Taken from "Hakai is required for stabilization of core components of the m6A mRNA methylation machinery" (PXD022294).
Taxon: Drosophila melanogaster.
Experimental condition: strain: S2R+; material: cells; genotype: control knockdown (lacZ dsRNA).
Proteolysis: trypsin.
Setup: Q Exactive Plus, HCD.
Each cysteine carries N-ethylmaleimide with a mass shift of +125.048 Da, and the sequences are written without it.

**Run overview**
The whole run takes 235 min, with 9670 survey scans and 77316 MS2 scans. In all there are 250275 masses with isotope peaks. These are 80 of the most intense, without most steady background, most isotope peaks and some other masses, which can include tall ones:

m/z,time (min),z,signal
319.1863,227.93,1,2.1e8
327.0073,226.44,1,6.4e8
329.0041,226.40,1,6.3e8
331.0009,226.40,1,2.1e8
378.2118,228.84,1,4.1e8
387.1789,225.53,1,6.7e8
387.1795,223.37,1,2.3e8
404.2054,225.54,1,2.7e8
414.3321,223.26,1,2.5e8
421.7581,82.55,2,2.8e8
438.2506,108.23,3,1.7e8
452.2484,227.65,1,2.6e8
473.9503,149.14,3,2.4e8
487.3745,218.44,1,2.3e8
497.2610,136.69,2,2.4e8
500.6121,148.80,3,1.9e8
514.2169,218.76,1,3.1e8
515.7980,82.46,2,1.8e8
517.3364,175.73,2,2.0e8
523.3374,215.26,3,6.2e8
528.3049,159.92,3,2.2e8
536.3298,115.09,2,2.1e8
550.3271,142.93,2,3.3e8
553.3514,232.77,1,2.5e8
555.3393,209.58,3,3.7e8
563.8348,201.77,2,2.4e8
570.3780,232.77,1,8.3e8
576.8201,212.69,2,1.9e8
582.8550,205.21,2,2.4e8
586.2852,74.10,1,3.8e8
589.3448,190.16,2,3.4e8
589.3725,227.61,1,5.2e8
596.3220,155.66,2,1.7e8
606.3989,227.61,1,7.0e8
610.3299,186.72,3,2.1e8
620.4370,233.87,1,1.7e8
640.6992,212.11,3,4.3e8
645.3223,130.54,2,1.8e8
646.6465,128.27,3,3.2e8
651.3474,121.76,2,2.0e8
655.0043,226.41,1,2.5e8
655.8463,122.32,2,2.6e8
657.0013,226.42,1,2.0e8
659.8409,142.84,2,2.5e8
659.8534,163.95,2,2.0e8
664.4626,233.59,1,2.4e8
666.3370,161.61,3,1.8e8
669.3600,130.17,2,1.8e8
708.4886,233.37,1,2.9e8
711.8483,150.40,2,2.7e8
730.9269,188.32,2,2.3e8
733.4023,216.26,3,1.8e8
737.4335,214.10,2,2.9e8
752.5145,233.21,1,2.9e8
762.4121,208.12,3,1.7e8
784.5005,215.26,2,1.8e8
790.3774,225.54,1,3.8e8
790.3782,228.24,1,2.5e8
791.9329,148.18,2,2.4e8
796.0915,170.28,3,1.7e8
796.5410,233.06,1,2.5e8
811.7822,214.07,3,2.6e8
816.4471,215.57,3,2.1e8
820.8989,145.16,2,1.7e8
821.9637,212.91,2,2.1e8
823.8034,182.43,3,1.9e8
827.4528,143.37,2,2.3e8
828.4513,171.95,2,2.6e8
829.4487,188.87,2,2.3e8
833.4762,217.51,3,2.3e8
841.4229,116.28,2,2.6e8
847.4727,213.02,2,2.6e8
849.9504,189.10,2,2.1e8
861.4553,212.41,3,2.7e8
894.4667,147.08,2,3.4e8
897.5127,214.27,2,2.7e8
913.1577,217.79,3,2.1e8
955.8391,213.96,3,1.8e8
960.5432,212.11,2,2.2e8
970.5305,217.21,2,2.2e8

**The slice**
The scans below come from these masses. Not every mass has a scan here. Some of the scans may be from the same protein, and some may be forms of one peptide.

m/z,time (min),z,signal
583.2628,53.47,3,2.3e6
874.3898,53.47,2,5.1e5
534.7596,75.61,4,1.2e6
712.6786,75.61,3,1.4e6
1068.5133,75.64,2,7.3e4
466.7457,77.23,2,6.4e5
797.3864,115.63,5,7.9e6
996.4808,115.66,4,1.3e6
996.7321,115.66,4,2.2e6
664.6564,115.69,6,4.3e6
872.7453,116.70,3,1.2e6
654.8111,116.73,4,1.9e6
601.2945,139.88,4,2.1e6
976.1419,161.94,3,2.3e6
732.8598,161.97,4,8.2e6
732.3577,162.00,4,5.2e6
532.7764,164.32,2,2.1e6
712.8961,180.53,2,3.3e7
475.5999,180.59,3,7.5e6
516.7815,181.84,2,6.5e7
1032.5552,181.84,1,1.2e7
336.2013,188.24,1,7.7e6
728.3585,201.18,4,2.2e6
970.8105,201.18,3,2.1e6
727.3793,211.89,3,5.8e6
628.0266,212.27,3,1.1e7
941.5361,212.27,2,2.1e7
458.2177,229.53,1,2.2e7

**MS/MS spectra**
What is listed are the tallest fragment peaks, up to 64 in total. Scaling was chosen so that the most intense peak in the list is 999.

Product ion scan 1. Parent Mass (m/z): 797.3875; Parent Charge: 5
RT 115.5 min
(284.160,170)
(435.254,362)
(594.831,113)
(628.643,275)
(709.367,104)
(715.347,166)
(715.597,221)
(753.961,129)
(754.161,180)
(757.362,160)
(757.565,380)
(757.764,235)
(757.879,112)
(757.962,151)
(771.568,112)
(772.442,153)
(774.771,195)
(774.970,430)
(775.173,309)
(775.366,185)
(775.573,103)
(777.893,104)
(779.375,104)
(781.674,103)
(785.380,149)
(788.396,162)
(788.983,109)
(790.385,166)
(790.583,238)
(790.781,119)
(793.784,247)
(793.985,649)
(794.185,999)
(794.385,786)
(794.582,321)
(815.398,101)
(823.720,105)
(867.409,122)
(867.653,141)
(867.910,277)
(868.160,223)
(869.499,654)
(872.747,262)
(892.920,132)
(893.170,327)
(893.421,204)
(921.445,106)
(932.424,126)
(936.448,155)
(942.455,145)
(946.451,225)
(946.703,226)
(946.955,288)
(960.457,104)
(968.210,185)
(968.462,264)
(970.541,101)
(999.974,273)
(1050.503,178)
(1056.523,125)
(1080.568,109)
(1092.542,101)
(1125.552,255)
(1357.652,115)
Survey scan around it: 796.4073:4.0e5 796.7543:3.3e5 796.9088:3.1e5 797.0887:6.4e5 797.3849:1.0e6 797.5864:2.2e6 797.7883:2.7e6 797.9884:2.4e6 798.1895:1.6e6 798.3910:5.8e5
Possible identities:
  ISTLTHQTQDNKFDGNAIDSQNHNDFATPPRPQFK, probability 90%
Source protein: Protein transport protein Sec31A (Sec31, A1Z7J6)
Explained peaks:
(284.160,170) = b3-H2O
(435.254,362) = y7++
(594.831,113) = y10++
(628.643,275) = y16+++
(709.367,104) = y12++
(715.347,166) = none
(715.597,221) = none
(753.961,129) = none
(754.161,180) = none
(757.362,160) = y33^5
(757.565,380) = y33^5 13C
(757.764,235) = y33^5 13C2
(757.879,112) = b13++
(757.962,151) = y33^5 13C3
(771.568,112) = none
(772.442,153) = y6
(774.771,195) = y34^5
(774.970,430) = y34^5 13C
(775.173,309) = y34^5 13C2
(775.366,185) = none
(775.573,103) = none
(777.893,104) = y13++
(779.375,104) = none
(781.674,103) = none
(785.380,149) = y21+++
(788.396,162) = none
(788.983,109) = none
(790.385,166) = none
(790.583,238) = none
(790.781,119) = none
(793.784,247) = prec-H2O^5
(793.985,649) = prec-NH3^5
(794.185,999) = prec-NH3^5 13C
(794.385,786) = prec-NH3^5 13C2
(794.582,321) = prec-NH3^5 13C3
(815.398,101) = b14++
(823.720,105) = y22+++
(867.409,122) = none
(867.653,141) = none
(867.910,277) = none
(868.160,223) = none
(869.499,654) = y7
(872.747,262) = y23+++
(892.920,132) = none
(893.170,327) = none
(893.421,204) = none
(921.445,106) = none
(932.424,126) = b25+++
(936.448,155) = b17++
(942.455,145) = y16++
(946.451,225) = none
(946.703,226) = none
(946.955,288) = none
(960.457,104) = none
(968.210,185) = none
(968.462,264) = none
(970.541,101) = y8
(999.974,273) = y17++
(1050.503,178) = b19++
(1056.523,125) = y18++
(1080.568,109) = none
(1092.542,101) = none
(1125.552,255) = b10
(1357.652,115) = none

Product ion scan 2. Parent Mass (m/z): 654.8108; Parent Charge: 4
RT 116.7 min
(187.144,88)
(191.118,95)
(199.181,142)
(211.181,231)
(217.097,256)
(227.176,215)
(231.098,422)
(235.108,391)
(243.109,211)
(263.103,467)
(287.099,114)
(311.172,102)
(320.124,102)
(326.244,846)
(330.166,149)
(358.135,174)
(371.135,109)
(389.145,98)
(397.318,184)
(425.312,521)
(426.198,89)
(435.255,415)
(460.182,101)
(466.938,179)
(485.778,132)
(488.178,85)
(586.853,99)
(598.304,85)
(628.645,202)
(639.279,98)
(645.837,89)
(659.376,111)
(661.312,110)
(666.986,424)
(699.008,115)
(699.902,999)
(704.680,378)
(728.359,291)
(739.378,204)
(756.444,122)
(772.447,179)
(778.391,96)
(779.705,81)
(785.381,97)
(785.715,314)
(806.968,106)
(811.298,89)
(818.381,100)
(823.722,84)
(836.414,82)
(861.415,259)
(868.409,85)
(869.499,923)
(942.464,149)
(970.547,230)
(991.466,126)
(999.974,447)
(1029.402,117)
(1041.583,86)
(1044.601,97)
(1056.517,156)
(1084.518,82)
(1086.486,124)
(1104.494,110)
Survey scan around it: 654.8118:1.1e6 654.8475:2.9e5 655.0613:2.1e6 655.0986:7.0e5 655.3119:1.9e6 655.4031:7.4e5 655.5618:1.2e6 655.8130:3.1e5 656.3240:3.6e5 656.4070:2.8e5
Relative to scan 1, the neutral mass is about 1366.69 Da lighter. Recurring here: that scan's y7++, y8, y16++, y16+++, y17++, y18++, y21+++ and y22+++.
Possible identities:
  FDGNAIDSQNHNDFATPPRPQFK, probability 99%
Source protein: Protein transport protein Sec31A (Sec31, A1Z7J6)
Explained peaks:
(187.144,88) = none
(191.118,95) = none
(199.181,142) = none
(211.181,231) = none
(217.097,256) = none
(227.176,215) = none
(231.098,422) = none
(235.108,391) = a2
(243.109,211) = internal GNA
(263.103,467) = b2
(287.099,114) = internal DGN
(311.172,102) = none
(320.124,102) = b3
(326.244,846) = none
(330.166,149) = none
(358.135,174) = internal DGNA
(371.135,109) = none
(389.145,98) = none
(397.318,184) = none
(425.312,521) = none
(426.198,89) = none
(435.255,415) = y7++
(460.182,101) = none
(466.938,179) = none
(485.778,132) = y8++
(488.178,85) = b5-NH3
(586.853,99) = none
(598.304,85) = none
(628.645,202) = y16+++
(639.279,98) = none
(645.837,89) = none
(659.376,111) = none
(661.312,110) = none
(666.986,424) = y17+++
(699.008,115) = none
(699.902,999) = none
(704.680,378) = y18+++
(728.359,291) = y19+++
(739.378,204) = none
(756.444,122) = none
(772.447,179) = y6
(778.391,96) = none
(779.705,81) = none
(785.381,97) = y21+++
(785.715,314) = none
(806.968,106) = none
(811.298,89) = none
(818.381,100) = none
(823.722,84) = y22+++
(836.414,82) = none
(861.415,259) = none
(868.409,85) = none
(869.499,923) = y7
(942.464,149) = y16++
(970.547,230) = y8
(991.466,126) = y17-NH3++
(999.974,447) = y17++
(1029.402,117) = none
(1041.583,86) = y9
(1044.601,97) = none
(1056.517,156) = y18++
(1084.518,82) = none
(1086.486,124) = none
(1104.494,110) = none

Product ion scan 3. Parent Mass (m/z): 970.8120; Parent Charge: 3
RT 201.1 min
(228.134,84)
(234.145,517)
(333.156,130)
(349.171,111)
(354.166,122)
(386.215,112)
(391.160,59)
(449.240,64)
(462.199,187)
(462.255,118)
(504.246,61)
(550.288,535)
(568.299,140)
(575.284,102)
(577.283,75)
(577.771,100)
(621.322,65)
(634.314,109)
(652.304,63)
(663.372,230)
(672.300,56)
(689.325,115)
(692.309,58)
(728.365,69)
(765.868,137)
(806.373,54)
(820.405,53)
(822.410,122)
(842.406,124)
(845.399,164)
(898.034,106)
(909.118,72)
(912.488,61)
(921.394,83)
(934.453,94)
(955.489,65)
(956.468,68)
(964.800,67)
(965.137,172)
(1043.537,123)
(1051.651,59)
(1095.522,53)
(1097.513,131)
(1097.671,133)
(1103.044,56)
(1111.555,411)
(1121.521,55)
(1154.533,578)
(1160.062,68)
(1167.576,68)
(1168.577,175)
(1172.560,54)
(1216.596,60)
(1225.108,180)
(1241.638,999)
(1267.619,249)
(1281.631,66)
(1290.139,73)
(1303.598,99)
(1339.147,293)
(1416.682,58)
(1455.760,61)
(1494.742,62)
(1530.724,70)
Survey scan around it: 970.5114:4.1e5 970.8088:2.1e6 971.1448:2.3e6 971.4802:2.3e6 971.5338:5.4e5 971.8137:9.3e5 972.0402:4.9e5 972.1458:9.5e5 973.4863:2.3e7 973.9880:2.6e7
Possible identities:
  ANFELNPKEEMLNLLGYNKDDIDSK, probability 99%
Source protein: Protein transport protein Sec31A (Sec31, A1Z7J6)
Explained peaks:
(228.134,84) = internal LN
(234.145,517) = y2
(333.156,130) = b3
(349.171,111) = y3
(354.166,122) = none
(386.215,112) = none
(391.160,59) = internal NFE
(449.240,64) = none
(462.199,187) = b4
(462.255,118) = y4
(504.246,61) = internal NFEL
(550.288,535) = none
(568.299,140) = none
(575.284,102) = b5
(577.283,75) = y5
(577.771,100) = y10++
(621.322,65) = none
(634.314,109) = y11++
(652.304,63) = b11++
(663.372,230) = none
(672.300,56) = b6-NH3
(689.325,115) = b6
(692.309,58) = y6
(728.365,69) = internal PKEEML
(765.868,137) = b13++
(806.373,54) = none
(820.405,53) = y7
(822.410,122) = b14++
(842.406,124) = none
(845.399,164) = none
(898.034,106) = none
(909.118,72) = y23+++
(912.488,61) = none
(921.394,83) = none
(934.453,94) = y8
(955.489,65) = none
(956.468,68) = none
(964.800,67) = prec-H2O+++
(965.137,172) = prec-NH3+++
(1043.537,123) = none
(1051.651,59) = none
(1095.522,53) = none
(1097.513,131) = y9
(1097.671,133) = none
(1103.044,56) = y19-NH3++
(1111.555,411) = y19++
(1121.521,55) = none
(1154.533,578) = y10
(1160.062,68) = y20-NH3++
(1167.576,68) = b20++
(1168.577,175) = y20++
(1172.560,54) = b10
(1216.596,60) = none
(1225.108,180) = none
(1241.638,999) = none
(1267.619,249) = y11
(1281.631,66) = b22++
(1290.139,73) = none
(1303.598,99) = b11
(1339.147,293) = b23++
(1416.682,58) = b12
(1455.760,61) = none
(1494.742,62) = y13
(1530.724,70) = b13

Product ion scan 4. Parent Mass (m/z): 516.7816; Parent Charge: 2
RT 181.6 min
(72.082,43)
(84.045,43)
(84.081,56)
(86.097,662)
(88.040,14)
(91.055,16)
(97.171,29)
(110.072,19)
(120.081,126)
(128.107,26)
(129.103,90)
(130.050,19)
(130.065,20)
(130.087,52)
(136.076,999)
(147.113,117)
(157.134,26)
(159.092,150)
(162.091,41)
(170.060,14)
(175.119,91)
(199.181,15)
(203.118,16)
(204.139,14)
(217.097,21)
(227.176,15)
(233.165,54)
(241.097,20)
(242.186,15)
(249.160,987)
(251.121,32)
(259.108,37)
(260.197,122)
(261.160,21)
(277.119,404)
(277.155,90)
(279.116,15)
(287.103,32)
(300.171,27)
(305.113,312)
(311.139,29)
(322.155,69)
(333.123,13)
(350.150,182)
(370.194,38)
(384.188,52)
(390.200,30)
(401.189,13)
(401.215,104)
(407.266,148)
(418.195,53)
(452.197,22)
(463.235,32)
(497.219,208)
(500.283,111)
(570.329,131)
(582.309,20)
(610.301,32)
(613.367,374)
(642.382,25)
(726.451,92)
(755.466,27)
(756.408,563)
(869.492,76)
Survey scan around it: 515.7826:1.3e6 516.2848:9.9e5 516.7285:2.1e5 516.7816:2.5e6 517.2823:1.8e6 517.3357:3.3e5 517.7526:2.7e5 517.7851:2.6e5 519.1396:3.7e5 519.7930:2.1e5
Possible identities:
  YIWYFIK, probability 99%
Source protein: Protein transport protein Sec31A (Sec31, A1Z7J6)
Explained peaks:
(72.082,43) = none
(84.045,43) = none
(84.081,56) = K-NH3 immonium
(86.097,662) = L/I immonium
(88.040,14) = none
(91.055,16) = none
(97.171,29) = none
(110.072,19) = none
(120.081,126) = F immonium
(128.107,26) = none
(129.103,90) = y1-H2O
(130.050,19) = none
(130.065,20) = none
(130.087,52) = y1-NH3
(136.076,999) = Y immonium
(147.113,117) = y1
(157.134,26) = none
(159.092,150) = W immonium
(162.091,41) = none
(170.060,14) = none
(175.119,91) = none
(199.181,15) = none
(203.118,16) = none
(204.139,14) = none
(217.097,21) = none
(227.176,15) = none
(233.165,54) = internal FI-CO
(241.097,20) = none
(242.186,15) = y2-H2O
(249.160,987) = a2
(251.121,32) = none
(259.108,37) = none
(260.197,122) = y2
(261.160,21) = internal FI
(277.119,404) = none
(277.155,90) = b2
(279.116,15) = none
(287.103,32) = none
(300.171,27) = internal IW
(305.113,312) = none
(311.139,29) = internal YF
(322.155,69) = internal WY-CO
(333.123,13) = none
(350.150,182) = internal WY
(370.194,38) = y5-NH3++
(384.188,52) = none
(390.200,30) = none
(401.189,13) = none
(401.215,104) = none
(407.266,148) = y3
(418.195,53) = none
(452.197,22) = none
(463.235,32) = b3
(497.219,208) = internal WYF
(500.283,111) = none
(570.329,131) = y4
(582.309,20) = none
(610.301,32) = internal IWYF
(613.367,374) = none
(642.382,25) = none
(726.451,92) = none
(755.466,27) = none
(756.408,563) = y5
(869.492,76) = y6

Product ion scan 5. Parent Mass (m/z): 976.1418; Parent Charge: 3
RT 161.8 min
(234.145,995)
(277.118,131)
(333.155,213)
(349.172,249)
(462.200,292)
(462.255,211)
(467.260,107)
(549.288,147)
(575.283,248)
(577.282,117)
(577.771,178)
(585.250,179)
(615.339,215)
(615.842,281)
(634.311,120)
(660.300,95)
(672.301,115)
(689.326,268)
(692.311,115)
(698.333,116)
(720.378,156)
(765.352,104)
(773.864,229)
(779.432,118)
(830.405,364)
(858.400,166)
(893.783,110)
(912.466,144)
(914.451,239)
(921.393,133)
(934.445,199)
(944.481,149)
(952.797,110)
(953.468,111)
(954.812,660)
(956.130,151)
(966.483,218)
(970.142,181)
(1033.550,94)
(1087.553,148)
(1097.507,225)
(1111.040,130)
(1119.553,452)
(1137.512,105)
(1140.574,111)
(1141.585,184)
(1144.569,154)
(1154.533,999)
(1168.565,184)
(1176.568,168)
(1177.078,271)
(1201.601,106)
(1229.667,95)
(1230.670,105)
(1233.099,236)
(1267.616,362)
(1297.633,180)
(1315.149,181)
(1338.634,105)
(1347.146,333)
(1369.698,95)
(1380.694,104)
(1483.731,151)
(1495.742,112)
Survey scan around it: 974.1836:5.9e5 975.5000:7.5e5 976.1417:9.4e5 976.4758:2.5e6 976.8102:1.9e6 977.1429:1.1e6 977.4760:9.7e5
Compared with scan 3, the neutral mass is about 15.99 Da heavier. The peaks in common include scan 3's y5, y6, y8, y9, y10, y10++, y11 and y11++. Moved by the same mass, divided by the ion's charge: that scan's b11++ to 660.300, b13++ to 773.864, b14++ to 830.405, b23++ to 1347.146, y19++ to 1119.553.
Possible identities:
  ANFELNPKEEM[Oxidation]LNLLGYNKDDIDSK, probability 99%
Source protein: Protein transport protein Sec31A (Sec31, A1Z7J6)
Explained peaks:
(234.145,995) = y2
(277.118,131) = internal FE
(333.155,213) = b3
(349.172,249) = y3
(462.200,292) = b4
(462.255,211) = y4
(467.260,107) = none
(549.288,147) = none
(575.283,248) = b5
(577.282,117) = y5
(577.771,178) = y10++
(585.250,179) = none
(615.339,215) = none
(615.842,281) = none
(634.311,120) = y11++
(660.300,95) = b11++
(672.301,115) = b6-NH3
(689.326,268) = b6
(692.311,115) = y6
(698.333,116) = none
(720.378,156) = none
(765.352,104) = b13-NH3++
(773.864,229) = b13++
(779.432,118) = none
(830.405,364) = b14++
(858.400,166) = none
(893.783,110) = none
(912.466,144) = none
(914.451,239) = y23+++
(921.393,133) = none
(934.445,199) = y8
(944.481,149) = none
(952.797,110) = none
(953.468,111) = none
(954.812,660) = prec-CH4SO+++
(956.130,151) = none
(966.483,218) = none
(970.142,181) = prec-H2O+++
(1033.550,94) = none
(1087.553,148) = y19-CH4SO++
(1097.507,225) = y9
(1111.040,130) = y19-NH3++
(1119.553,452) = y19++
(1137.512,105) = y10-NH3
(1140.574,111) = none
(1141.585,184) = none
(1144.569,154) = y20-CH4SO++
(1154.533,999) = y10
(1168.565,184) = none
(1176.568,168) = y20++
(1177.078,271) = y20++ 13C
(1201.601,106) = none
(1229.667,95) = none
(1230.670,105) = none
(1233.099,236) = none
(1267.616,362) = y11
(1297.633,180) = y22++
(1315.149,181) = none
(1338.634,105) = b23-NH3++
(1347.146,333) = b23++
(1369.698,95) = none
(1380.694,104) = y12
(1483.731,151) = none
(1495.742,112) = none

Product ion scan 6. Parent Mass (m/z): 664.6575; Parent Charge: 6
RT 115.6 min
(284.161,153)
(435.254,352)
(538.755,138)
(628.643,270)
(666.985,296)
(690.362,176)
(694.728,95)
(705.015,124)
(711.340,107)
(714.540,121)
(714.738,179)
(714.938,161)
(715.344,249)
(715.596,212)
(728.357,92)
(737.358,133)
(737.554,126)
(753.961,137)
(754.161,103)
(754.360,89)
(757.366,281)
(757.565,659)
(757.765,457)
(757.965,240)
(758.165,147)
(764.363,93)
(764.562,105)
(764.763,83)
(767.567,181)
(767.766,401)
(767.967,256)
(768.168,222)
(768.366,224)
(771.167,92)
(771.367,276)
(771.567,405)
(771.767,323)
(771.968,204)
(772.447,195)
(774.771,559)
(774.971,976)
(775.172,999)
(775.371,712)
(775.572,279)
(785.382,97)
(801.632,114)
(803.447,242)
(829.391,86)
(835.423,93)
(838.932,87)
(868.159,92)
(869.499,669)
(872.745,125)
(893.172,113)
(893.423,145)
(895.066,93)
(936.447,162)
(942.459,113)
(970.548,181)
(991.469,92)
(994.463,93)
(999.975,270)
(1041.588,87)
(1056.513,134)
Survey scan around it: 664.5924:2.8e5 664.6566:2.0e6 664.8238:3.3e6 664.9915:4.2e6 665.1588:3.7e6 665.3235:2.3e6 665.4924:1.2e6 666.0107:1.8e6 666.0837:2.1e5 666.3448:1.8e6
Same neutral mass as scan 1, in a different charge state and at about the same time. Shared peaks include that scan's y7++, y8, y16++, y16+++, y17++, y18++, y21+++ and y23+++.
Possible identities:
  ISTLTHQTQDNKFDGNAIDSQNHNDFATPPRPQFK, probability 90%
Source protein: Protein transport protein Sec31A (Sec31, A1Z7J6)
Explained peaks:
(284.161,153) = b3-H2O
(435.254,352) = y7++
(538.755,138) = none
(628.643,270) = y16+++
(666.985,296) = y17+++
(690.362,176) = none
(694.728,95) = none
(705.015,124) = none
(711.340,107) = none
(714.540,121) = none
(714.738,179) = none
(714.938,161) = none
(715.344,249) = none
(715.596,212) = none
(728.357,92) = y19+++
(737.358,133) = none
(737.554,126) = none
(753.961,137) = none
(754.161,103) = none
(754.360,89) = none
(757.366,281) = none
(757.565,659) = none
(757.765,457) = none
(757.965,240) = none
(758.165,147) = none
(764.363,93) = none
(764.562,105) = none
(764.763,83) = none
(767.567,181) = none
(767.766,401) = none
(767.967,256) = none
(768.168,222) = none
(768.366,224) = none
(771.167,92) = none
(771.367,276) = none
(771.567,405) = none
(771.767,323) = none
(771.968,204) = none
(772.447,195) = y6
(774.771,559) = none
(774.971,976) = none
(775.172,999) = none
(775.371,712) = none
(775.572,279) = none
(785.382,97) = y21+++
(801.632,114) = none
(803.447,242) = none
(829.391,86) = none
(835.423,93) = none
(838.932,87) = none
(868.159,92) = none
(869.499,669) = y7
(872.745,125) = y23+++
(893.172,113) = none
(893.423,145) = none
(895.066,93) = none
(936.447,162) = b17++
(942.459,113) = y16++
(970.548,181) = y8
(991.469,92) = y17-NH3++
(994.463,93) = none
(999.975,270) = y17++
(1041.588,87) = y9
(1056.513,134) = y18++

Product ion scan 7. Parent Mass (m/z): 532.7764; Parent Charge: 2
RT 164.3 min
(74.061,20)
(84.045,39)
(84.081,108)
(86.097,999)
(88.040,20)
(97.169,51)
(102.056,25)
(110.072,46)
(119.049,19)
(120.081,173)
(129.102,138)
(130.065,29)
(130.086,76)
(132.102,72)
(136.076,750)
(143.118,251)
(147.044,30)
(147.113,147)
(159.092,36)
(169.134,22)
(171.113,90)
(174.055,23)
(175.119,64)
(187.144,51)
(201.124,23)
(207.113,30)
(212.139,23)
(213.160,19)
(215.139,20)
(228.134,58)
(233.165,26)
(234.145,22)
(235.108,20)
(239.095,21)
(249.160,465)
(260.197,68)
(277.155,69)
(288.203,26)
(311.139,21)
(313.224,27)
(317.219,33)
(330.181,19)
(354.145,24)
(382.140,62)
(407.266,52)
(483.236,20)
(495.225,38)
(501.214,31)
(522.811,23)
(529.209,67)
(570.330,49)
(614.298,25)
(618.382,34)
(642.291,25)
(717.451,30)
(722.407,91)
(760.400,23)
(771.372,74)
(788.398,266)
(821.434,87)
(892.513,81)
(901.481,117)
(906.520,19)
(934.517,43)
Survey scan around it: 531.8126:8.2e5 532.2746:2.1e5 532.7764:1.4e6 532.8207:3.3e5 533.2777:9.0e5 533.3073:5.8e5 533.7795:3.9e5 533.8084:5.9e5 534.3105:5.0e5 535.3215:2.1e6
Compared with scan 4, the neutral mass is about 31.99 Da heavier. The peaks in common include that scan's b2, y1, y2, y3 and y4. Moved by the same mass: that scan's b3 to 495.225, y5 to 788.398, y6 to 901.481.
Possible identities:
  YIW[Dioxidation]YFIK, probability 90%
Source protein: Protein transport protein Sec31A (Sec31, A1Z7J6)
Explained peaks:
(74.061,20) = none
(84.045,39) = none
(84.081,108) = K-NH3 immonium
(86.097,999) = L/I immonium
(88.040,20) = none
(97.169,51) = none
(102.056,25) = none
(110.072,46) = none
(119.049,19) = none
(120.081,173) = F immonium
(129.102,138) = y1-H2O
(130.065,29) = none
(130.086,76) = y1-NH3
(132.102,72) = none
(136.076,750) = Y immonium
(143.118,251) = none
(147.044,30) = none
(147.113,147) = y1
(159.092,36) = W immonium
(169.134,22) = none
(171.113,90) = none
(174.055,23) = none
(175.119,64) = none
(187.144,51) = none
(201.124,23) = none
(207.113,30) = none
(212.139,23) = none
(213.160,19) = none
(215.139,20) = none
(228.134,58) = none
(233.165,26) = none
(234.145,22) = none
(235.108,20) = none
(239.095,21) = none
(249.160,465) = a2
(260.197,68) = y2
(277.155,69) = b2
(288.203,26) = none
(311.139,21) = internal YF
(313.224,27) = none
(317.219,33) = none
(330.181,19) = none
(354.145,24) = internal W[Dioxidation]Y-CO
(382.140,62) = internal W[Dioxidation]Y
(407.266,52) = y3
(483.236,20) = none
(495.225,38) = b3
(501.214,31) = none
(522.811,23) = none
(529.209,67) = internal W[Dioxidation]YF
(570.330,49) = y4
(614.298,25) = none
(618.382,34) = none
(642.291,25) = internal IW[Dioxidation]YF
(717.451,30) = none
(722.407,91) = none
(760.400,23) = none
(771.372,74) = y5-NH3
(788.398,266) = y5
(821.434,87) = none
(892.513,81) = none
(901.481,117) = y6
(906.520,19) = none
(934.517,43) = none

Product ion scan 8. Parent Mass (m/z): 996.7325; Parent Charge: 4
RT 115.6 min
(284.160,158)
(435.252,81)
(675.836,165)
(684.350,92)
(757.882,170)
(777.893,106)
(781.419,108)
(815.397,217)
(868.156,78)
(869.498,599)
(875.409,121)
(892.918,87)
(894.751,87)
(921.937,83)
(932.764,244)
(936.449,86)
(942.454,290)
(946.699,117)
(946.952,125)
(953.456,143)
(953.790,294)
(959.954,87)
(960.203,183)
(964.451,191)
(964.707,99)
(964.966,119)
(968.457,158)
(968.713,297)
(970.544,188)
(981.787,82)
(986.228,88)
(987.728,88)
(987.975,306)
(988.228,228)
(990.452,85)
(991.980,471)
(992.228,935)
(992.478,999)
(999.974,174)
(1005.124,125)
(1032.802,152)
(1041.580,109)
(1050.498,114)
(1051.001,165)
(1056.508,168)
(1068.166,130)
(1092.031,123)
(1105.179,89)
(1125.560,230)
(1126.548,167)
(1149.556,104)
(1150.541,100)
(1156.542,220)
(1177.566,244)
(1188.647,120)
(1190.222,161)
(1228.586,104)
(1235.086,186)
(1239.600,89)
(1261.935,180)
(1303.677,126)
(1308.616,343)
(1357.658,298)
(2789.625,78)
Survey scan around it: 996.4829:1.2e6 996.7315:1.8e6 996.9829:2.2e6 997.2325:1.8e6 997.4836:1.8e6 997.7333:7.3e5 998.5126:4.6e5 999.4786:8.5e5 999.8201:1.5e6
Possible identities:
  ISTLTHQTQDNKFDGNAIDSQNHNDFATPPRPQFK via the M+1 peak, probability 99%
Source protein: Protein transport protein Sec31A (Sec31, A1Z7J6)
Explained peaks:
(284.160,158) = b3-H2O
(435.252,81) = y7++
(675.836,165) = b12-NH3++
(684.350,92) = b12++
(757.882,170) = b13++
(777.893,106) = y13++
(781.419,108) = b7
(815.397,217) = b14++
(868.156,78) = none
(869.498,599) = y7
(875.409,121) = none
(892.918,87) = none
(894.751,87) = none
(921.937,83) = none
(932.764,244) = none
(936.449,86) = b17++
(942.454,290) = y16++
(946.699,117) = none
(946.952,125) = none
(953.456,143) = y25+++
(953.790,294) = y25+++ 13C
(959.954,87) = none
(960.203,183) = none
(964.451,191) = none
(964.707,99) = none
(964.966,119) = none
(968.457,158) = none
(968.713,297) = none
(970.544,188) = y8
(981.787,82) = none
(986.228,88) = none
(987.728,88) = none
(987.975,306) = none
(988.228,228) = none
(990.452,85) = none
(991.980,471) = prec-H2O++++
(992.228,935) = prec-NH3++++
(992.478,999) = prec-NH3++++ 13C
(999.974,174) = y17++
(1005.124,125) = b27+++
(1032.802,152) = none
(1041.580,109) = y9
(1050.498,114) = b19++
(1051.001,165) = b19++ 13C
(1056.508,168) = y18++
(1068.166,130) = y28+++
(1092.031,123) = y19++
(1105.179,89) = none
(1125.560,230) = b10
(1126.548,167) = none
(1149.556,104) = none
(1150.541,100) = none
(1156.542,220) = y30+++
(1177.566,244) = y21++
(1188.647,120) = y10
(1190.222,161) = y31+++
(1228.586,104) = none
(1235.086,186) = y22++
(1239.600,89) = b11
(1261.935,180) = none
(1303.677,126) = y11
(1308.616,343) = y23++
(1357.658,298) = none
(2789.625,78) = none

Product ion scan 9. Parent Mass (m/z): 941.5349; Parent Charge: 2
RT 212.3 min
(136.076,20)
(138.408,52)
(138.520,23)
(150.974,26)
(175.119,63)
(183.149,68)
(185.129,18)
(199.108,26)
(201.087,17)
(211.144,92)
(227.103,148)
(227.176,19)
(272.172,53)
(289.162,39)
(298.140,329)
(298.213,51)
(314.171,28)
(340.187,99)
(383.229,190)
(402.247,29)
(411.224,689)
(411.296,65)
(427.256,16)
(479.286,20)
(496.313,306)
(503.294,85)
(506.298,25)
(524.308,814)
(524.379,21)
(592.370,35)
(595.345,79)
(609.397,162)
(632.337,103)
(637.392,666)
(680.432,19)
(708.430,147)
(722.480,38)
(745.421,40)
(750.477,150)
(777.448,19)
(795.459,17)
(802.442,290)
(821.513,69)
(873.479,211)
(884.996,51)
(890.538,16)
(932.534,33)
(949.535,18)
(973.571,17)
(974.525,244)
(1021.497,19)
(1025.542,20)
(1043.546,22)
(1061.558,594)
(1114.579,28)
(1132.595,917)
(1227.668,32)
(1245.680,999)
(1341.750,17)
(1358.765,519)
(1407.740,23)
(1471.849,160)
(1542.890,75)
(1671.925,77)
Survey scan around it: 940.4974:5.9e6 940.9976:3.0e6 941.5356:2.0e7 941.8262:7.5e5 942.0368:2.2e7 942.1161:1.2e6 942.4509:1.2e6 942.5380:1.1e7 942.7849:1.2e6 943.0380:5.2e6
Possible identities:
  IPEALIIASTAGIETLNR, probability 99%
Source protein: Protein transport protein Sec31A (Sec31, A1Z7J6)
Explained peaks:
(136.076,20) = none
(138.408,52) = none
(138.520,23) = none
(150.974,26) = none
(175.119,63) = y1
(183.149,68) = a2
(185.129,18) = internal AL
(199.108,26) = internal PE-CO
(201.087,17) = internal EA
(211.144,92) = b2
(227.103,148) = internal PE
(227.176,19) = internal LI
(272.172,53) = none
(289.162,39) = y2
(298.140,329) = internal PEA
(298.213,51) = internal ALI
(314.171,28) = internal EAL
(340.187,99) = b3
(383.229,190) = a4
(402.247,29) = y3
(411.224,689) = b4
(411.296,65) = internal ALII
(427.256,16) = internal EALI
(479.286,20) = none
(496.313,306) = a5
(503.294,85) = y4
(506.298,25) = b5-H2O
(524.308,814) = b5
(524.379,21) = none
(592.370,35) = none
(595.345,79) = none
(609.397,162) = a6
(632.337,103) = y5
(637.392,666) = b6
(680.432,19) = none
(708.430,147) = none
(722.480,38) = a7
(745.421,40) = y6
(750.477,150) = b7
(777.448,19) = none
(795.459,17) = none
(802.442,290) = y7
(821.513,69) = b8
(873.479,211) = y8
(884.996,51) = y17++
(890.538,16) = b9-H2O
(932.534,33) = prec-H2O++
(949.535,18) = none
(973.571,17) = none
(974.525,244) = y9
(1021.497,19) = none
(1025.542,20) = none
(1043.546,22) = y10-H2O
(1061.558,594) = y10
(1114.579,28) = y11-H2O
(1132.595,917) = y11
(1227.668,32) = y12-H2O
(1245.680,999) = y12
(1341.750,17) = y13-NH3
(1358.765,519) = y13
(1407.740,23) = none
(1471.849,160) = y14
(1542.890,75) = y15
(1671.925,77) = y16

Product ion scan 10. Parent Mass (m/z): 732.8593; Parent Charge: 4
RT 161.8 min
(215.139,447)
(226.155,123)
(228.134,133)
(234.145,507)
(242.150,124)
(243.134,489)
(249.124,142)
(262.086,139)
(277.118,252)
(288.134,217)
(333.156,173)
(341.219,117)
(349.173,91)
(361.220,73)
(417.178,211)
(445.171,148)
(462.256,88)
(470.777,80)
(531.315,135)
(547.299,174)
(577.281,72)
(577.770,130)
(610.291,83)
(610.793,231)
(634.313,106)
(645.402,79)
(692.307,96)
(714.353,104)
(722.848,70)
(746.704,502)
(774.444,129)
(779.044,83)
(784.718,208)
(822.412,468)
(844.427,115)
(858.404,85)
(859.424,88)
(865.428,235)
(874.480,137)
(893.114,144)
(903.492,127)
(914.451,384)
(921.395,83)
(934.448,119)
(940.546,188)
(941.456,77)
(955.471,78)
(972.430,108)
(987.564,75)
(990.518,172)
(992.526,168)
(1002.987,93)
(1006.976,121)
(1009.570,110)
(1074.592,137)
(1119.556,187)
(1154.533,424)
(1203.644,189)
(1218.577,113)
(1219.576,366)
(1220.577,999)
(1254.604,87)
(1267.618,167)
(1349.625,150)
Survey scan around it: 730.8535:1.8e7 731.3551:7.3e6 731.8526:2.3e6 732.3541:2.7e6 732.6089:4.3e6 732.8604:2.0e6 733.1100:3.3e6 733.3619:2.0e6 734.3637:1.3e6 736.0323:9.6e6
Possible identities:
  ANFELNPKEEM[Oxidation]LNLLGYNKDDIDSK via the M+2 peak, probability 90%
  ANFELN[Deamidated]PKEEM[Oxidation]LNLLGYNKDDIDSK via the M+1 peak, probability 5%
The 1 Da shift has two readings: isotope or deamidation.
Source protein: Protein transport protein Sec31A (Sec31, A1Z7J6)
Explained peaks for the first candidate:
(215.139,447) = none
(226.155,123) = none
(228.134,133) = none
(234.145,507) = y2
(242.150,124) = none
(243.134,489) = none
(249.124,142) = none
(262.086,139) = none
(277.118,252) = none
(288.134,217) = none
(333.156,173) = b3
(341.219,117) = internal LNL
(349.173,91) = y3
(361.220,73) = none
(417.178,211) = none
(445.171,148) = b4-NH3
(462.256,88) = y4
(470.777,80) = none
(531.315,135) = none
(547.299,174) = none
(577.281,72) = y5
(577.770,130) = y10++
(610.291,83) = none
(610.793,231) = none
(634.313,106) = y11++
(645.402,79) = none
(692.307,96) = y6
(714.353,104) = y18+++
(722.848,70) = none
(746.704,502) = y19+++
(774.444,129) = none
(779.044,83) = none
(784.718,208) = y20+++
(822.412,468) = y21+++
(844.427,115) = none
(858.404,85) = none
(859.424,88) = none
(865.428,235) = y22+++
(874.480,137) = none
(893.114,144) = none
(903.492,127) = none
(914.451,384) = y23+++
(921.395,83) = none
(934.448,119) = y8
(940.546,188) = none
(941.456,77) = none
(955.471,78) = none
(972.430,108) = none
(987.564,75) = none
(990.518,172) = none
(992.526,168) = none
(1002.987,93) = none
(1006.976,121) = y17++
(1009.570,110) = none
(1074.592,137) = none
(1119.556,187) = y19++
(1154.533,424) = y10
(1203.644,189) = none
(1218.577,113) = none
(1219.576,366) = none
(1220.577,999) = none
(1254.604,87) = none
(1267.618,167) = y11
(1349.625,150) = none

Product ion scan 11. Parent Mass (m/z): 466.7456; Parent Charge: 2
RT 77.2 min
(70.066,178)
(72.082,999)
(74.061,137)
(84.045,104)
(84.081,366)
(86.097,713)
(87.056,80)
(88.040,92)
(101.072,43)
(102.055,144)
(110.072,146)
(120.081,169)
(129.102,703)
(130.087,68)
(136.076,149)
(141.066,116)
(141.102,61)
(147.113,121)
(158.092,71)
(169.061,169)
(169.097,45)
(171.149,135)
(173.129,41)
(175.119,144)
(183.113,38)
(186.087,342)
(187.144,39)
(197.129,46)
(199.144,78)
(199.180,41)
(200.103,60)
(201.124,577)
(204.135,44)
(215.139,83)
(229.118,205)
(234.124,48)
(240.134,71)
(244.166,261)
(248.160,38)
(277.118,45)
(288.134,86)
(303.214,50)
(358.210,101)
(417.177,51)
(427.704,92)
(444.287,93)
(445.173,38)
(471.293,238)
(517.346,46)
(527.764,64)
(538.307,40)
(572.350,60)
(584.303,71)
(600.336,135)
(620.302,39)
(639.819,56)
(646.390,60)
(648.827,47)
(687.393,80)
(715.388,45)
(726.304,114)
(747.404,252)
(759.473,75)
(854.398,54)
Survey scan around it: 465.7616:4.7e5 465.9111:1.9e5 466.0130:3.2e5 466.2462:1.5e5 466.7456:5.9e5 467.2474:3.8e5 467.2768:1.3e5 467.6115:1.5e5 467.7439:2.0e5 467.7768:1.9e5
Possible identities:
  ANFELNPK, probability 99%
Source protein: Protein transport protein Sec31A (Sec31, A1Z7J6)
Explained peaks:
(70.066,178) = P immonium
(72.082,999) = none
(74.061,137) = none
(84.045,104) = E-H2O immonium
(84.081,366) = K-NH3 immonium
(86.097,713) = L/I immonium
(87.056,80) = N immonium
(88.040,92) = none
(101.072,43) = none
(102.055,144) = E immonium
(110.072,146) = none
(120.081,169) = F immonium
(129.102,703) = y1-H2O
(130.087,68) = y1-NH3
(136.076,149) = none
(141.066,116) = none
(141.102,61) = none
(147.113,121) = y1
(158.092,71) = a2
(169.061,169) = b2-NH3
(169.097,45) = none
(171.149,135) = none
(173.129,41) = none
(175.119,144) = none
(183.113,38) = none
(186.087,342) = b2
(187.144,39) = none
(197.129,46) = none
(199.144,78) = none
(199.180,41) = none
(200.103,60) = none
(201.124,577) = none
(204.135,44) = none
(215.139,83) = none
(229.118,205) = none
(234.124,48) = none
(240.134,71) = none
(244.166,261) = y2
(248.160,38) = none
(277.118,45) = none
(288.134,86) = none
(303.214,50) = none
(358.210,101) = y3
(417.177,51) = none
(427.704,92) = none
(444.287,93) = none
(445.173,38) = b4-NH3
(471.293,238) = y4
(517.346,46) = none
(527.764,64) = none
(538.307,40) = none
(572.350,60) = none
(584.303,71) = none
(600.336,135) = y5
(620.302,39) = none
(639.819,56) = none
(646.390,60) = none
(648.827,47) = none
(687.393,80) = none
(715.388,45) = none
(726.304,114) = none
(747.404,252) = y6
(759.473,75) = none
(854.398,54) = none

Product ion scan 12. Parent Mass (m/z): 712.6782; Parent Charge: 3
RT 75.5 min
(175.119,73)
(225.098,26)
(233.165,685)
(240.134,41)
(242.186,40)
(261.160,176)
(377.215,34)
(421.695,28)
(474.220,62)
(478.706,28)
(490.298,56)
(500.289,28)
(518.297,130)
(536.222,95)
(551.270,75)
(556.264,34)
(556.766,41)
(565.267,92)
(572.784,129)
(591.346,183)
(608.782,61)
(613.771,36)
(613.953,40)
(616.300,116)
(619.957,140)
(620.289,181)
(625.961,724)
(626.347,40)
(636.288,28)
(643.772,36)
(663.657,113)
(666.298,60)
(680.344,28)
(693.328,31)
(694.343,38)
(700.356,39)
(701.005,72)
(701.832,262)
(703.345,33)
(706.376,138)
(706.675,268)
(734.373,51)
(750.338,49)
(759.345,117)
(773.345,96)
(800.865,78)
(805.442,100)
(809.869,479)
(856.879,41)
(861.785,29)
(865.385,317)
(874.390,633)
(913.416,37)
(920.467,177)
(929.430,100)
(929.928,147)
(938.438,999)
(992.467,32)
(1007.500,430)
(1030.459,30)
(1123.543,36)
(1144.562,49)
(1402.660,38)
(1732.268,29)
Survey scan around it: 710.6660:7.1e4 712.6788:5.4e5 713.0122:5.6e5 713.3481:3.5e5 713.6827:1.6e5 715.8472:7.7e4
Possible identities:
  FIKETDGNSHSDVDTLTTR, probability 99%
Source protein: Protein transport protein Sec31A (Sec31, A1Z7J6)
Explained peaks:
(175.119,73) = y1
(225.098,26) = internal SH
(233.165,685) = a2
(240.134,41) = none
(242.186,40) = internal IK
(261.160,176) = b2
(377.215,34) = y3
(421.695,28) = none
(474.220,62) = internal KETD
(478.706,28) = none
(490.298,56) = y4
(500.289,28) = b4-H2O
(518.297,130) = b4
(536.222,95) = none
(551.270,75) = none
(556.264,34) = b10-H2O++
(556.766,41) = b10-H2O++ 13C
(565.267,92) = b10++
(572.784,129) = y10++
(591.346,183) = y5
(608.782,61) = b11++
(613.771,36) = none
(613.953,40) = none
(616.300,116) = y11++
(619.957,140) = none
(620.289,181) = none
(625.961,724) = y17+++
(626.347,40) = none
(636.288,28) = none
(643.772,36) = none
(663.657,113) = y18+++
(666.298,60) = b12++
(680.344,28) = none
(693.328,31) = none
(694.343,38) = none
(700.356,39) = none
(701.005,72) = none
(701.832,262) = y13++
(703.345,33) = none
(706.376,138) = y6
(706.675,268) = prec-H2O+++
(734.373,51) = b6
(750.338,49) = y14-H2O++
(759.345,117) = y14++
(773.345,96) = b14++
(800.865,78) = y15-H2O++
(805.442,100) = y7
(809.869,479) = y15++
(856.879,41) = none
(861.785,29) = none
(865.385,317) = y16-H2O++
(874.390,633) = y16++
(913.416,37) = none
(920.467,177) = y8
(929.430,100) = y17-H2O++
(929.928,147) = y17-NH3++
(938.438,999) = y17++
(992.467,32) = b9
(1007.500,430) = y9
(1030.459,30) = none
(1123.543,36) = none
(1144.562,49) = y10
(1402.660,38) = y13
(1732.268,29) = none

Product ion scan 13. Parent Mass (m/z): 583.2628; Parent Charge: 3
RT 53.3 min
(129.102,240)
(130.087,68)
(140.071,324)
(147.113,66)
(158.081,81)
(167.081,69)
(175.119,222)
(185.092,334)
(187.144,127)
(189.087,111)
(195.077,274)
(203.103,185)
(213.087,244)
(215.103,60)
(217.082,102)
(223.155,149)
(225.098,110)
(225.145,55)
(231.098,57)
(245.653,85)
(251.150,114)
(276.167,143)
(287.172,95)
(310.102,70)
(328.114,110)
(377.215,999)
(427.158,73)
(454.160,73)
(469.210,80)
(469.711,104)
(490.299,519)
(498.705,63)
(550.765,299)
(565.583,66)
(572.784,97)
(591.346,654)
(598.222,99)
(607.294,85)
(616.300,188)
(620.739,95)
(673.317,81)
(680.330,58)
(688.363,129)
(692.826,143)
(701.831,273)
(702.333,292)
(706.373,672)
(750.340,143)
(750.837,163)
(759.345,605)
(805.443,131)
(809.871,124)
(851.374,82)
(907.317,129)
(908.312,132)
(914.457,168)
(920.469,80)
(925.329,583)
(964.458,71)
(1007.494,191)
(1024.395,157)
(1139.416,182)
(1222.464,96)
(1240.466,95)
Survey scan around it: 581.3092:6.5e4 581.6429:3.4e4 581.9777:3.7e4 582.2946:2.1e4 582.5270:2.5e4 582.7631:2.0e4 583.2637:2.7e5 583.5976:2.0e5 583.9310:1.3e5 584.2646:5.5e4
Relative to scan 12, the neutral mass is about 388.25 Da lighter. Recurring here: scan 12's y7, y8, y9, y10++, y11++, y13++, y14++ and y15++.
Possible identities:
  ETDGNSHSDVDTLTTR, probability 99%
Source protein: Protein transport protein Sec31A (Sec31, A1Z7J6)
Explained peaks:
(129.102,240) = none
(130.087,68) = none
(140.071,324) = none
(147.113,66) = none
(158.081,81) = none
(167.081,69) = none
(175.119,222) = y1
(185.092,334) = none
(187.144,127) = none
(189.087,111) = internal TD-CO
(195.077,274) = none
(203.103,185) = a2
(213.087,244) = b2-H2O
(215.103,60) = internal DV
(217.082,102) = internal TD
(223.155,149) = none
(225.098,110) = internal SH
(225.145,55) = none
(231.098,57) = b2
(245.653,85) = y4++
(251.150,114) = none
(276.167,143) = y2
(287.172,95) = y5-H2O++
(310.102,70) = none
(328.114,110) = b3-H2O
(377.215,999) = y3
(427.158,73) = internal SHSD
(454.160,73) = none
(469.210,80) = none
(469.711,104) = none
(490.299,519) = y4
(498.705,63) = none
(550.765,299) = none
(565.583,66) = none
(572.784,97) = y10++
(591.346,654) = y5
(598.222,99) = none
(607.294,85) = y11-H2O++
(616.300,188) = y11++
(620.739,95) = b12-H2O++
(673.317,81) = y12++
(680.330,58) = none
(688.363,129) = y6-H2O
(692.826,143) = y13-H2O++
(701.831,273) = y13++
(702.333,292) = y13++ 13C
(706.373,672) = y6
(750.340,143) = y14-H2O++
(750.837,163) = y14-NH3++
(759.345,605) = y14++
(805.443,131) = y7
(809.871,124) = y15++
(851.374,82) = none
(907.317,129) = none
(908.312,132) = none
(914.457,168) = none
(920.469,80) = y8
(925.329,583) = b9-H2O
(964.458,71) = none
(1007.494,191) = y9
(1024.395,157) = b10-H2O
(1139.416,182) = b11-H2O
(1222.464,96) = none
(1240.466,95) = b12-H2O

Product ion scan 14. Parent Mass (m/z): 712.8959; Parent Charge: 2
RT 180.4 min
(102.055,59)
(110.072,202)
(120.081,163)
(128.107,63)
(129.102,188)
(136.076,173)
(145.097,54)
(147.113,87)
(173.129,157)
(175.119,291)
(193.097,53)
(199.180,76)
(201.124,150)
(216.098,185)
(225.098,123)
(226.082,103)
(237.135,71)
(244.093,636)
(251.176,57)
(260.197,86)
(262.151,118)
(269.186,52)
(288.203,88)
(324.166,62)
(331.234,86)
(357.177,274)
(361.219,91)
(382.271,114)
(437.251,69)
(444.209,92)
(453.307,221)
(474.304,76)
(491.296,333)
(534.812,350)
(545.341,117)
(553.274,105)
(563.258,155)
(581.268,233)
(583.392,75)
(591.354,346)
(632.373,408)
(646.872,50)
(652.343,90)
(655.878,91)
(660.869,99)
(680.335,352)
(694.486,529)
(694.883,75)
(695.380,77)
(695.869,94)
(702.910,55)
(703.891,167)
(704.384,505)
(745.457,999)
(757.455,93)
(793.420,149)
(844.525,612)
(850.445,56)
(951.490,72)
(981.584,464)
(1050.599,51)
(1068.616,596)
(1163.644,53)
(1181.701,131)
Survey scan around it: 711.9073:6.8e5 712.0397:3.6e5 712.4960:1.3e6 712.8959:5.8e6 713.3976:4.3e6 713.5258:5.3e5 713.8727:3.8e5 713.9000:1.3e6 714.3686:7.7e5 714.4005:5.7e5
Possible identities:
  NELSHVISALVSR, probability 99%
Source protein: Protein transport protein Sec31A (Sec31, A1Z7J6)
Explained peaks:
(102.055,59) = E immonium
(110.072,202) = H immonium
(120.081,163) = none
(128.107,63) = none
(129.102,188) = none
(136.076,173) = none
(145.097,54) = none
(147.113,87) = none
(173.129,157) = internal LS-CO
(175.119,291) = y1
(193.097,53) = none
(199.180,76) = none
(201.124,150) = internal LS
(216.098,185) = a2
(225.098,123) = internal SH
(226.082,103) = b2-H2O
(237.135,71) = internal HV
(244.093,636) = b2
(251.176,57) = none
(260.197,86) = none
(262.151,118) = y2
(269.186,52) = none
(288.203,88) = none
(324.166,62) = internal SHV
(331.234,86) = none
(357.177,274) = b3
(361.219,91) = y3
(382.271,114) = none
(437.251,69) = internal LSHV
(444.209,92) = b4
(453.307,221) = none
(474.304,76) = y4
(491.296,333) = y9++
(534.812,350) = y10++
(545.341,117) = y5
(553.274,105) = a5
(563.258,155) = b5-H2O
(581.268,233) = b5
(583.392,75) = none
(591.354,346) = y11++
(632.373,408) = y6
(646.872,50) = y12-H2O++
(652.343,90) = a6
(655.878,91) = y12++
(660.869,99) = none
(680.335,352) = b6
(694.486,529) = none
(694.883,75) = none
(695.380,77) = none
(695.869,94) = none
(702.910,55) = none
(703.891,167) = prec-H2O++
(704.384,505) = prec-NH3++
(745.457,999) = y7
(757.455,93) = none
(793.420,149) = b7
(844.525,612) = y8
(850.445,56) = none
(951.490,72) = b9
(981.584,464) = y9
(1050.599,51) = y10-H2O
(1068.616,596) = y10
(1163.644,53) = b11
(1181.701,131) = y11

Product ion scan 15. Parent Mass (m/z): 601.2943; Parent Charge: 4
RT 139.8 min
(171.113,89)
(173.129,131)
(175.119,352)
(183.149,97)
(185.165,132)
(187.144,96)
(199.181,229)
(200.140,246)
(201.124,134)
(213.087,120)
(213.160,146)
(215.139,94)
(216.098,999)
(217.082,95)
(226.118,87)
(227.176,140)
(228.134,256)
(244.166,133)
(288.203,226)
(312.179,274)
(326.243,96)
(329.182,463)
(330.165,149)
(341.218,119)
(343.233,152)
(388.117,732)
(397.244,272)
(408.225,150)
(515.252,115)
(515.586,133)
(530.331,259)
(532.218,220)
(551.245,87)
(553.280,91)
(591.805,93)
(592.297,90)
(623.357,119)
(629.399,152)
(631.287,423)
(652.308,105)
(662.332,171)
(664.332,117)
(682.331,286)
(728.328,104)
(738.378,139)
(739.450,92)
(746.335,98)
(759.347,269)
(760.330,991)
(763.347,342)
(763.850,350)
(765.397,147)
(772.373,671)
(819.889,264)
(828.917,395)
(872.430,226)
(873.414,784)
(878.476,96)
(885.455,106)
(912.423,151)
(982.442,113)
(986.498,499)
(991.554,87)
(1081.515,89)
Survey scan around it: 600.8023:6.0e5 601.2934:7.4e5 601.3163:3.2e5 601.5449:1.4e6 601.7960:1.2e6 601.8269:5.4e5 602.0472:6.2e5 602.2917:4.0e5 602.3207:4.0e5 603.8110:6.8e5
Possible identities:
  EEM[Oxidation]LNLLGYNKDDIDSKFNK, probability 90%
Source protein: Protein transport protein Sec31A (Sec31, A1Z7J6)
Explained peaks:
(171.113,89) = none
(173.129,131) = none
(175.119,352) = none
(183.149,97) = none
(185.165,132) = none
(187.144,96) = none
(199.181,229) = none
(200.140,246) = none
(201.124,134) = none
(213.087,120) = none
(213.160,146) = none
(215.139,94) = none
(216.098,999) = none
(217.082,95) = none
(226.118,87) = none
(227.176,140) = none
(228.134,256) = none
(244.166,133) = none
(288.203,226) = none
(312.179,274) = y5++
(326.243,96) = none
(329.182,463) = none
(330.165,149) = none
(341.218,119) = internal LNL
(343.233,152) = none
(388.117,732) = b3-H2O
(397.244,272) = none
(408.225,150) = y3
(515.252,115) = y13+++
(515.586,133) = y13+++ 13C
(530.331,259) = none
(532.218,220) = none
(551.245,87) = none
(553.280,91) = none
(591.805,93) = none
(592.297,90) = none
(623.357,119) = y5
(629.399,152) = none
(631.287,423) = none
(652.308,105) = none
(662.332,171) = y11++
(664.332,117) = none
(682.331,286) = none
(728.328,104) = b6-H2O
(738.378,139) = y6
(739.450,92) = none
(746.335,98) = b6
(759.347,269) = none
(760.330,991) = none
(763.347,342) = none
(763.850,350) = y13-NH3++
(765.397,147) = none
(772.373,671) = y13++
(819.889,264) = none
(828.917,395) = y14++
(872.430,226) = none
(873.414,784) = none
(878.476,96) = none
(885.455,106) = y15++
(912.423,151) = none
(982.442,113) = none
(986.498,499) = none
(991.554,87) = none
(1081.515,89) = y9

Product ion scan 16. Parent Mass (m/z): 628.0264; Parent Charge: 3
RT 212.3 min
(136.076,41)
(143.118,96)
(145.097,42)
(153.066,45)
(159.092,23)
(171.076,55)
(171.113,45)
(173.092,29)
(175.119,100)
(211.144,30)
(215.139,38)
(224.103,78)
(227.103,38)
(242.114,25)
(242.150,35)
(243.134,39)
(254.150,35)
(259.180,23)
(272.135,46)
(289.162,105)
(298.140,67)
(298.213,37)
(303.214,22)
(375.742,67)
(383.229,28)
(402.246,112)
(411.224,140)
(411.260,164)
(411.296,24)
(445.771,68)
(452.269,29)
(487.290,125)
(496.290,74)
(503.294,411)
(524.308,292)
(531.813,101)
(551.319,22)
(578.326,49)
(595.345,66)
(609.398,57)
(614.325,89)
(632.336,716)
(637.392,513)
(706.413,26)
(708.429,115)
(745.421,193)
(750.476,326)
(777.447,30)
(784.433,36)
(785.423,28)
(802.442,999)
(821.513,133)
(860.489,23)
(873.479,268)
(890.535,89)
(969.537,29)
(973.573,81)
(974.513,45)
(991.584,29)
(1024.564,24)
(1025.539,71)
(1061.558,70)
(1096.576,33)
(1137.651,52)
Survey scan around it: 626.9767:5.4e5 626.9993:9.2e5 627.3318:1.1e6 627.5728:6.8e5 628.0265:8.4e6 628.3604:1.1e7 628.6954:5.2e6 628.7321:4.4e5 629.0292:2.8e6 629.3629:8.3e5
Same neutral mass as scan 9, in a different charge state and at about the same time. Recurring here: that scan's y2, y3, y4, y5, y6, y7, y8 and y10.
Possible identities:
  IPEALIIASTAGIETLNR, probability 99%
Source protein: Protein transport protein Sec31A (Sec31, A1Z7J6)
Explained peaks:
(136.076,41) = none
(143.118,96) = internal GI-CO
(145.097,42) = internal TA-CO
(153.066,45) = none
(159.092,23) = none
(171.076,55) = none
(171.113,45) = internal GI
(173.092,29) = internal TA
(175.119,100) = y1
(211.144,30) = b2
(215.139,38) = internal TL
(224.103,78) = none
(227.103,38) = internal PE
(242.114,25) = none
(242.150,35) = internal AGI
(243.134,39) = internal IE
(254.150,35) = none
(259.180,23) = none
(272.135,46) = y2-NH3
(289.162,105) = y2
(298.140,67) = internal PEA
(298.213,37) = internal ALI
(303.214,22) = none
(375.742,67) = none
(383.229,28) = a4
(402.246,112) = y3
(411.224,140) = b4
(411.260,164) = none
(411.296,24) = internal ALII
(445.771,68) = none
(452.269,29) = none
(487.290,125) = none
(496.290,74) = none
(503.294,411) = y4
(524.308,292) = b5
(531.813,101) = none
(551.319,22) = none
(578.326,49) = none
(595.345,66) = none
(609.398,57) = a6
(614.325,89) = y5-H2O
(632.336,716) = y5
(637.392,513) = b6
(706.413,26) = none
(708.429,115) = none
(745.421,193) = y6
(750.476,326) = b7
(777.447,30) = none
(784.433,36) = y7-H2O
(785.423,28) = none
(802.442,999) = y7
(821.513,133) = b8
(860.489,23) = none
(873.479,268) = y8
(890.535,89) = b9-H2O
(969.537,29) = none
(973.573,81) = none
(974.513,45) = none
(991.584,29) = b10-H2O
(1024.564,24) = none
(1025.539,71) = none
(1061.558,70) = y10
(1096.576,33) = none
(1137.651,52) = b12

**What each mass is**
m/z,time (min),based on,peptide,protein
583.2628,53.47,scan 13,ETDGNSHSDVDTLTTR,Sec31
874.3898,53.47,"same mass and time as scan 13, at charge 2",ETDGNSHSDVDTLTTR,Sec31
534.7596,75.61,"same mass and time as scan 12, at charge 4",FIKETDGNSHSDVDTLTTR,Sec31
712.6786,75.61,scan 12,FIKETDGNSHSDVDTLTTR,Sec31
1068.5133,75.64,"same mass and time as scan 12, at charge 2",FIKETDGNSHSDVDTLTTR,Sec31
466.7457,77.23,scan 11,ANFELNPK,Sec31
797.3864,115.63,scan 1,ISTLTHQTQDNKFDGNAIDSQNHNDFATPPRPQFK,Sec31
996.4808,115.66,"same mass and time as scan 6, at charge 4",ISTLTHQTQDNKFDGNAIDSQNHNDFATPPRPQFK,Sec31
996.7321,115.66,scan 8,ISTLTHQTQDNKFDGNAIDSQNHNDFATPPRPQFK via the M+1 peak,Sec31
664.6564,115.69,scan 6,ISTLTHQTQDNKFDGNAIDSQNHNDFATPPRPQFK,Sec31
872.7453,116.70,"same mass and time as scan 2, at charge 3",FDGNAIDSQNHNDFATPPRPQFK,Sec31
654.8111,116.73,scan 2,FDGNAIDSQNHNDFATPPRPQFK,Sec31
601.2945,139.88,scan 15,EEM[Oxidation]LNLLGYNKDDIDSKFNK,Sec31
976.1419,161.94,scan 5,ANFELNPKEEM[Oxidation]LNLLGYNKDDIDSK,Sec31
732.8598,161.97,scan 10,ANFELNPKEEM[Oxidation]LNLLGYNKDDIDSK via the M+2 peak,Sec31
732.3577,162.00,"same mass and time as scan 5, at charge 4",ANFELNPKEEM[Oxidation]LNLLGYNKDDIDSK,Sec31
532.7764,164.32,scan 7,YIW[Dioxidation]YFIK,Sec31
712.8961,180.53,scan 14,NELSHVISALVSR,Sec31
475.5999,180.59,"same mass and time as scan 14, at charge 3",NELSHVISALVSR,Sec31
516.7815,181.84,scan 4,YIWYFIK,Sec31
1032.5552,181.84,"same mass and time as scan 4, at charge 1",YIWYFIK,Sec31
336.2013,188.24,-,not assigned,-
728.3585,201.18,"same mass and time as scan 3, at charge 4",ANFELNPKEEMLNLLGYNKDDIDSK,Sec31
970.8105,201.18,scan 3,ANFELNPKEEMLNLLGYNKDDIDSK,Sec31
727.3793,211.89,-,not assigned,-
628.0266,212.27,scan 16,IPEALIIASTAGIETLNR,Sec31
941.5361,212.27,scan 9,IPEALIIASTAGIETLNR,Sec31
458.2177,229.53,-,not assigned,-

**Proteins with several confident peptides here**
- Scans 1, 2, 3, 4, 5, 6, 7, 8, 9, 10, 11, 12, 13, 14, 15 and 16: 10 peptides of Protein transport protein Sec31A (Sec31, A1Z7J6). These scans cover residues 447-535, 568-585 and 596-608 of its 1241 residues.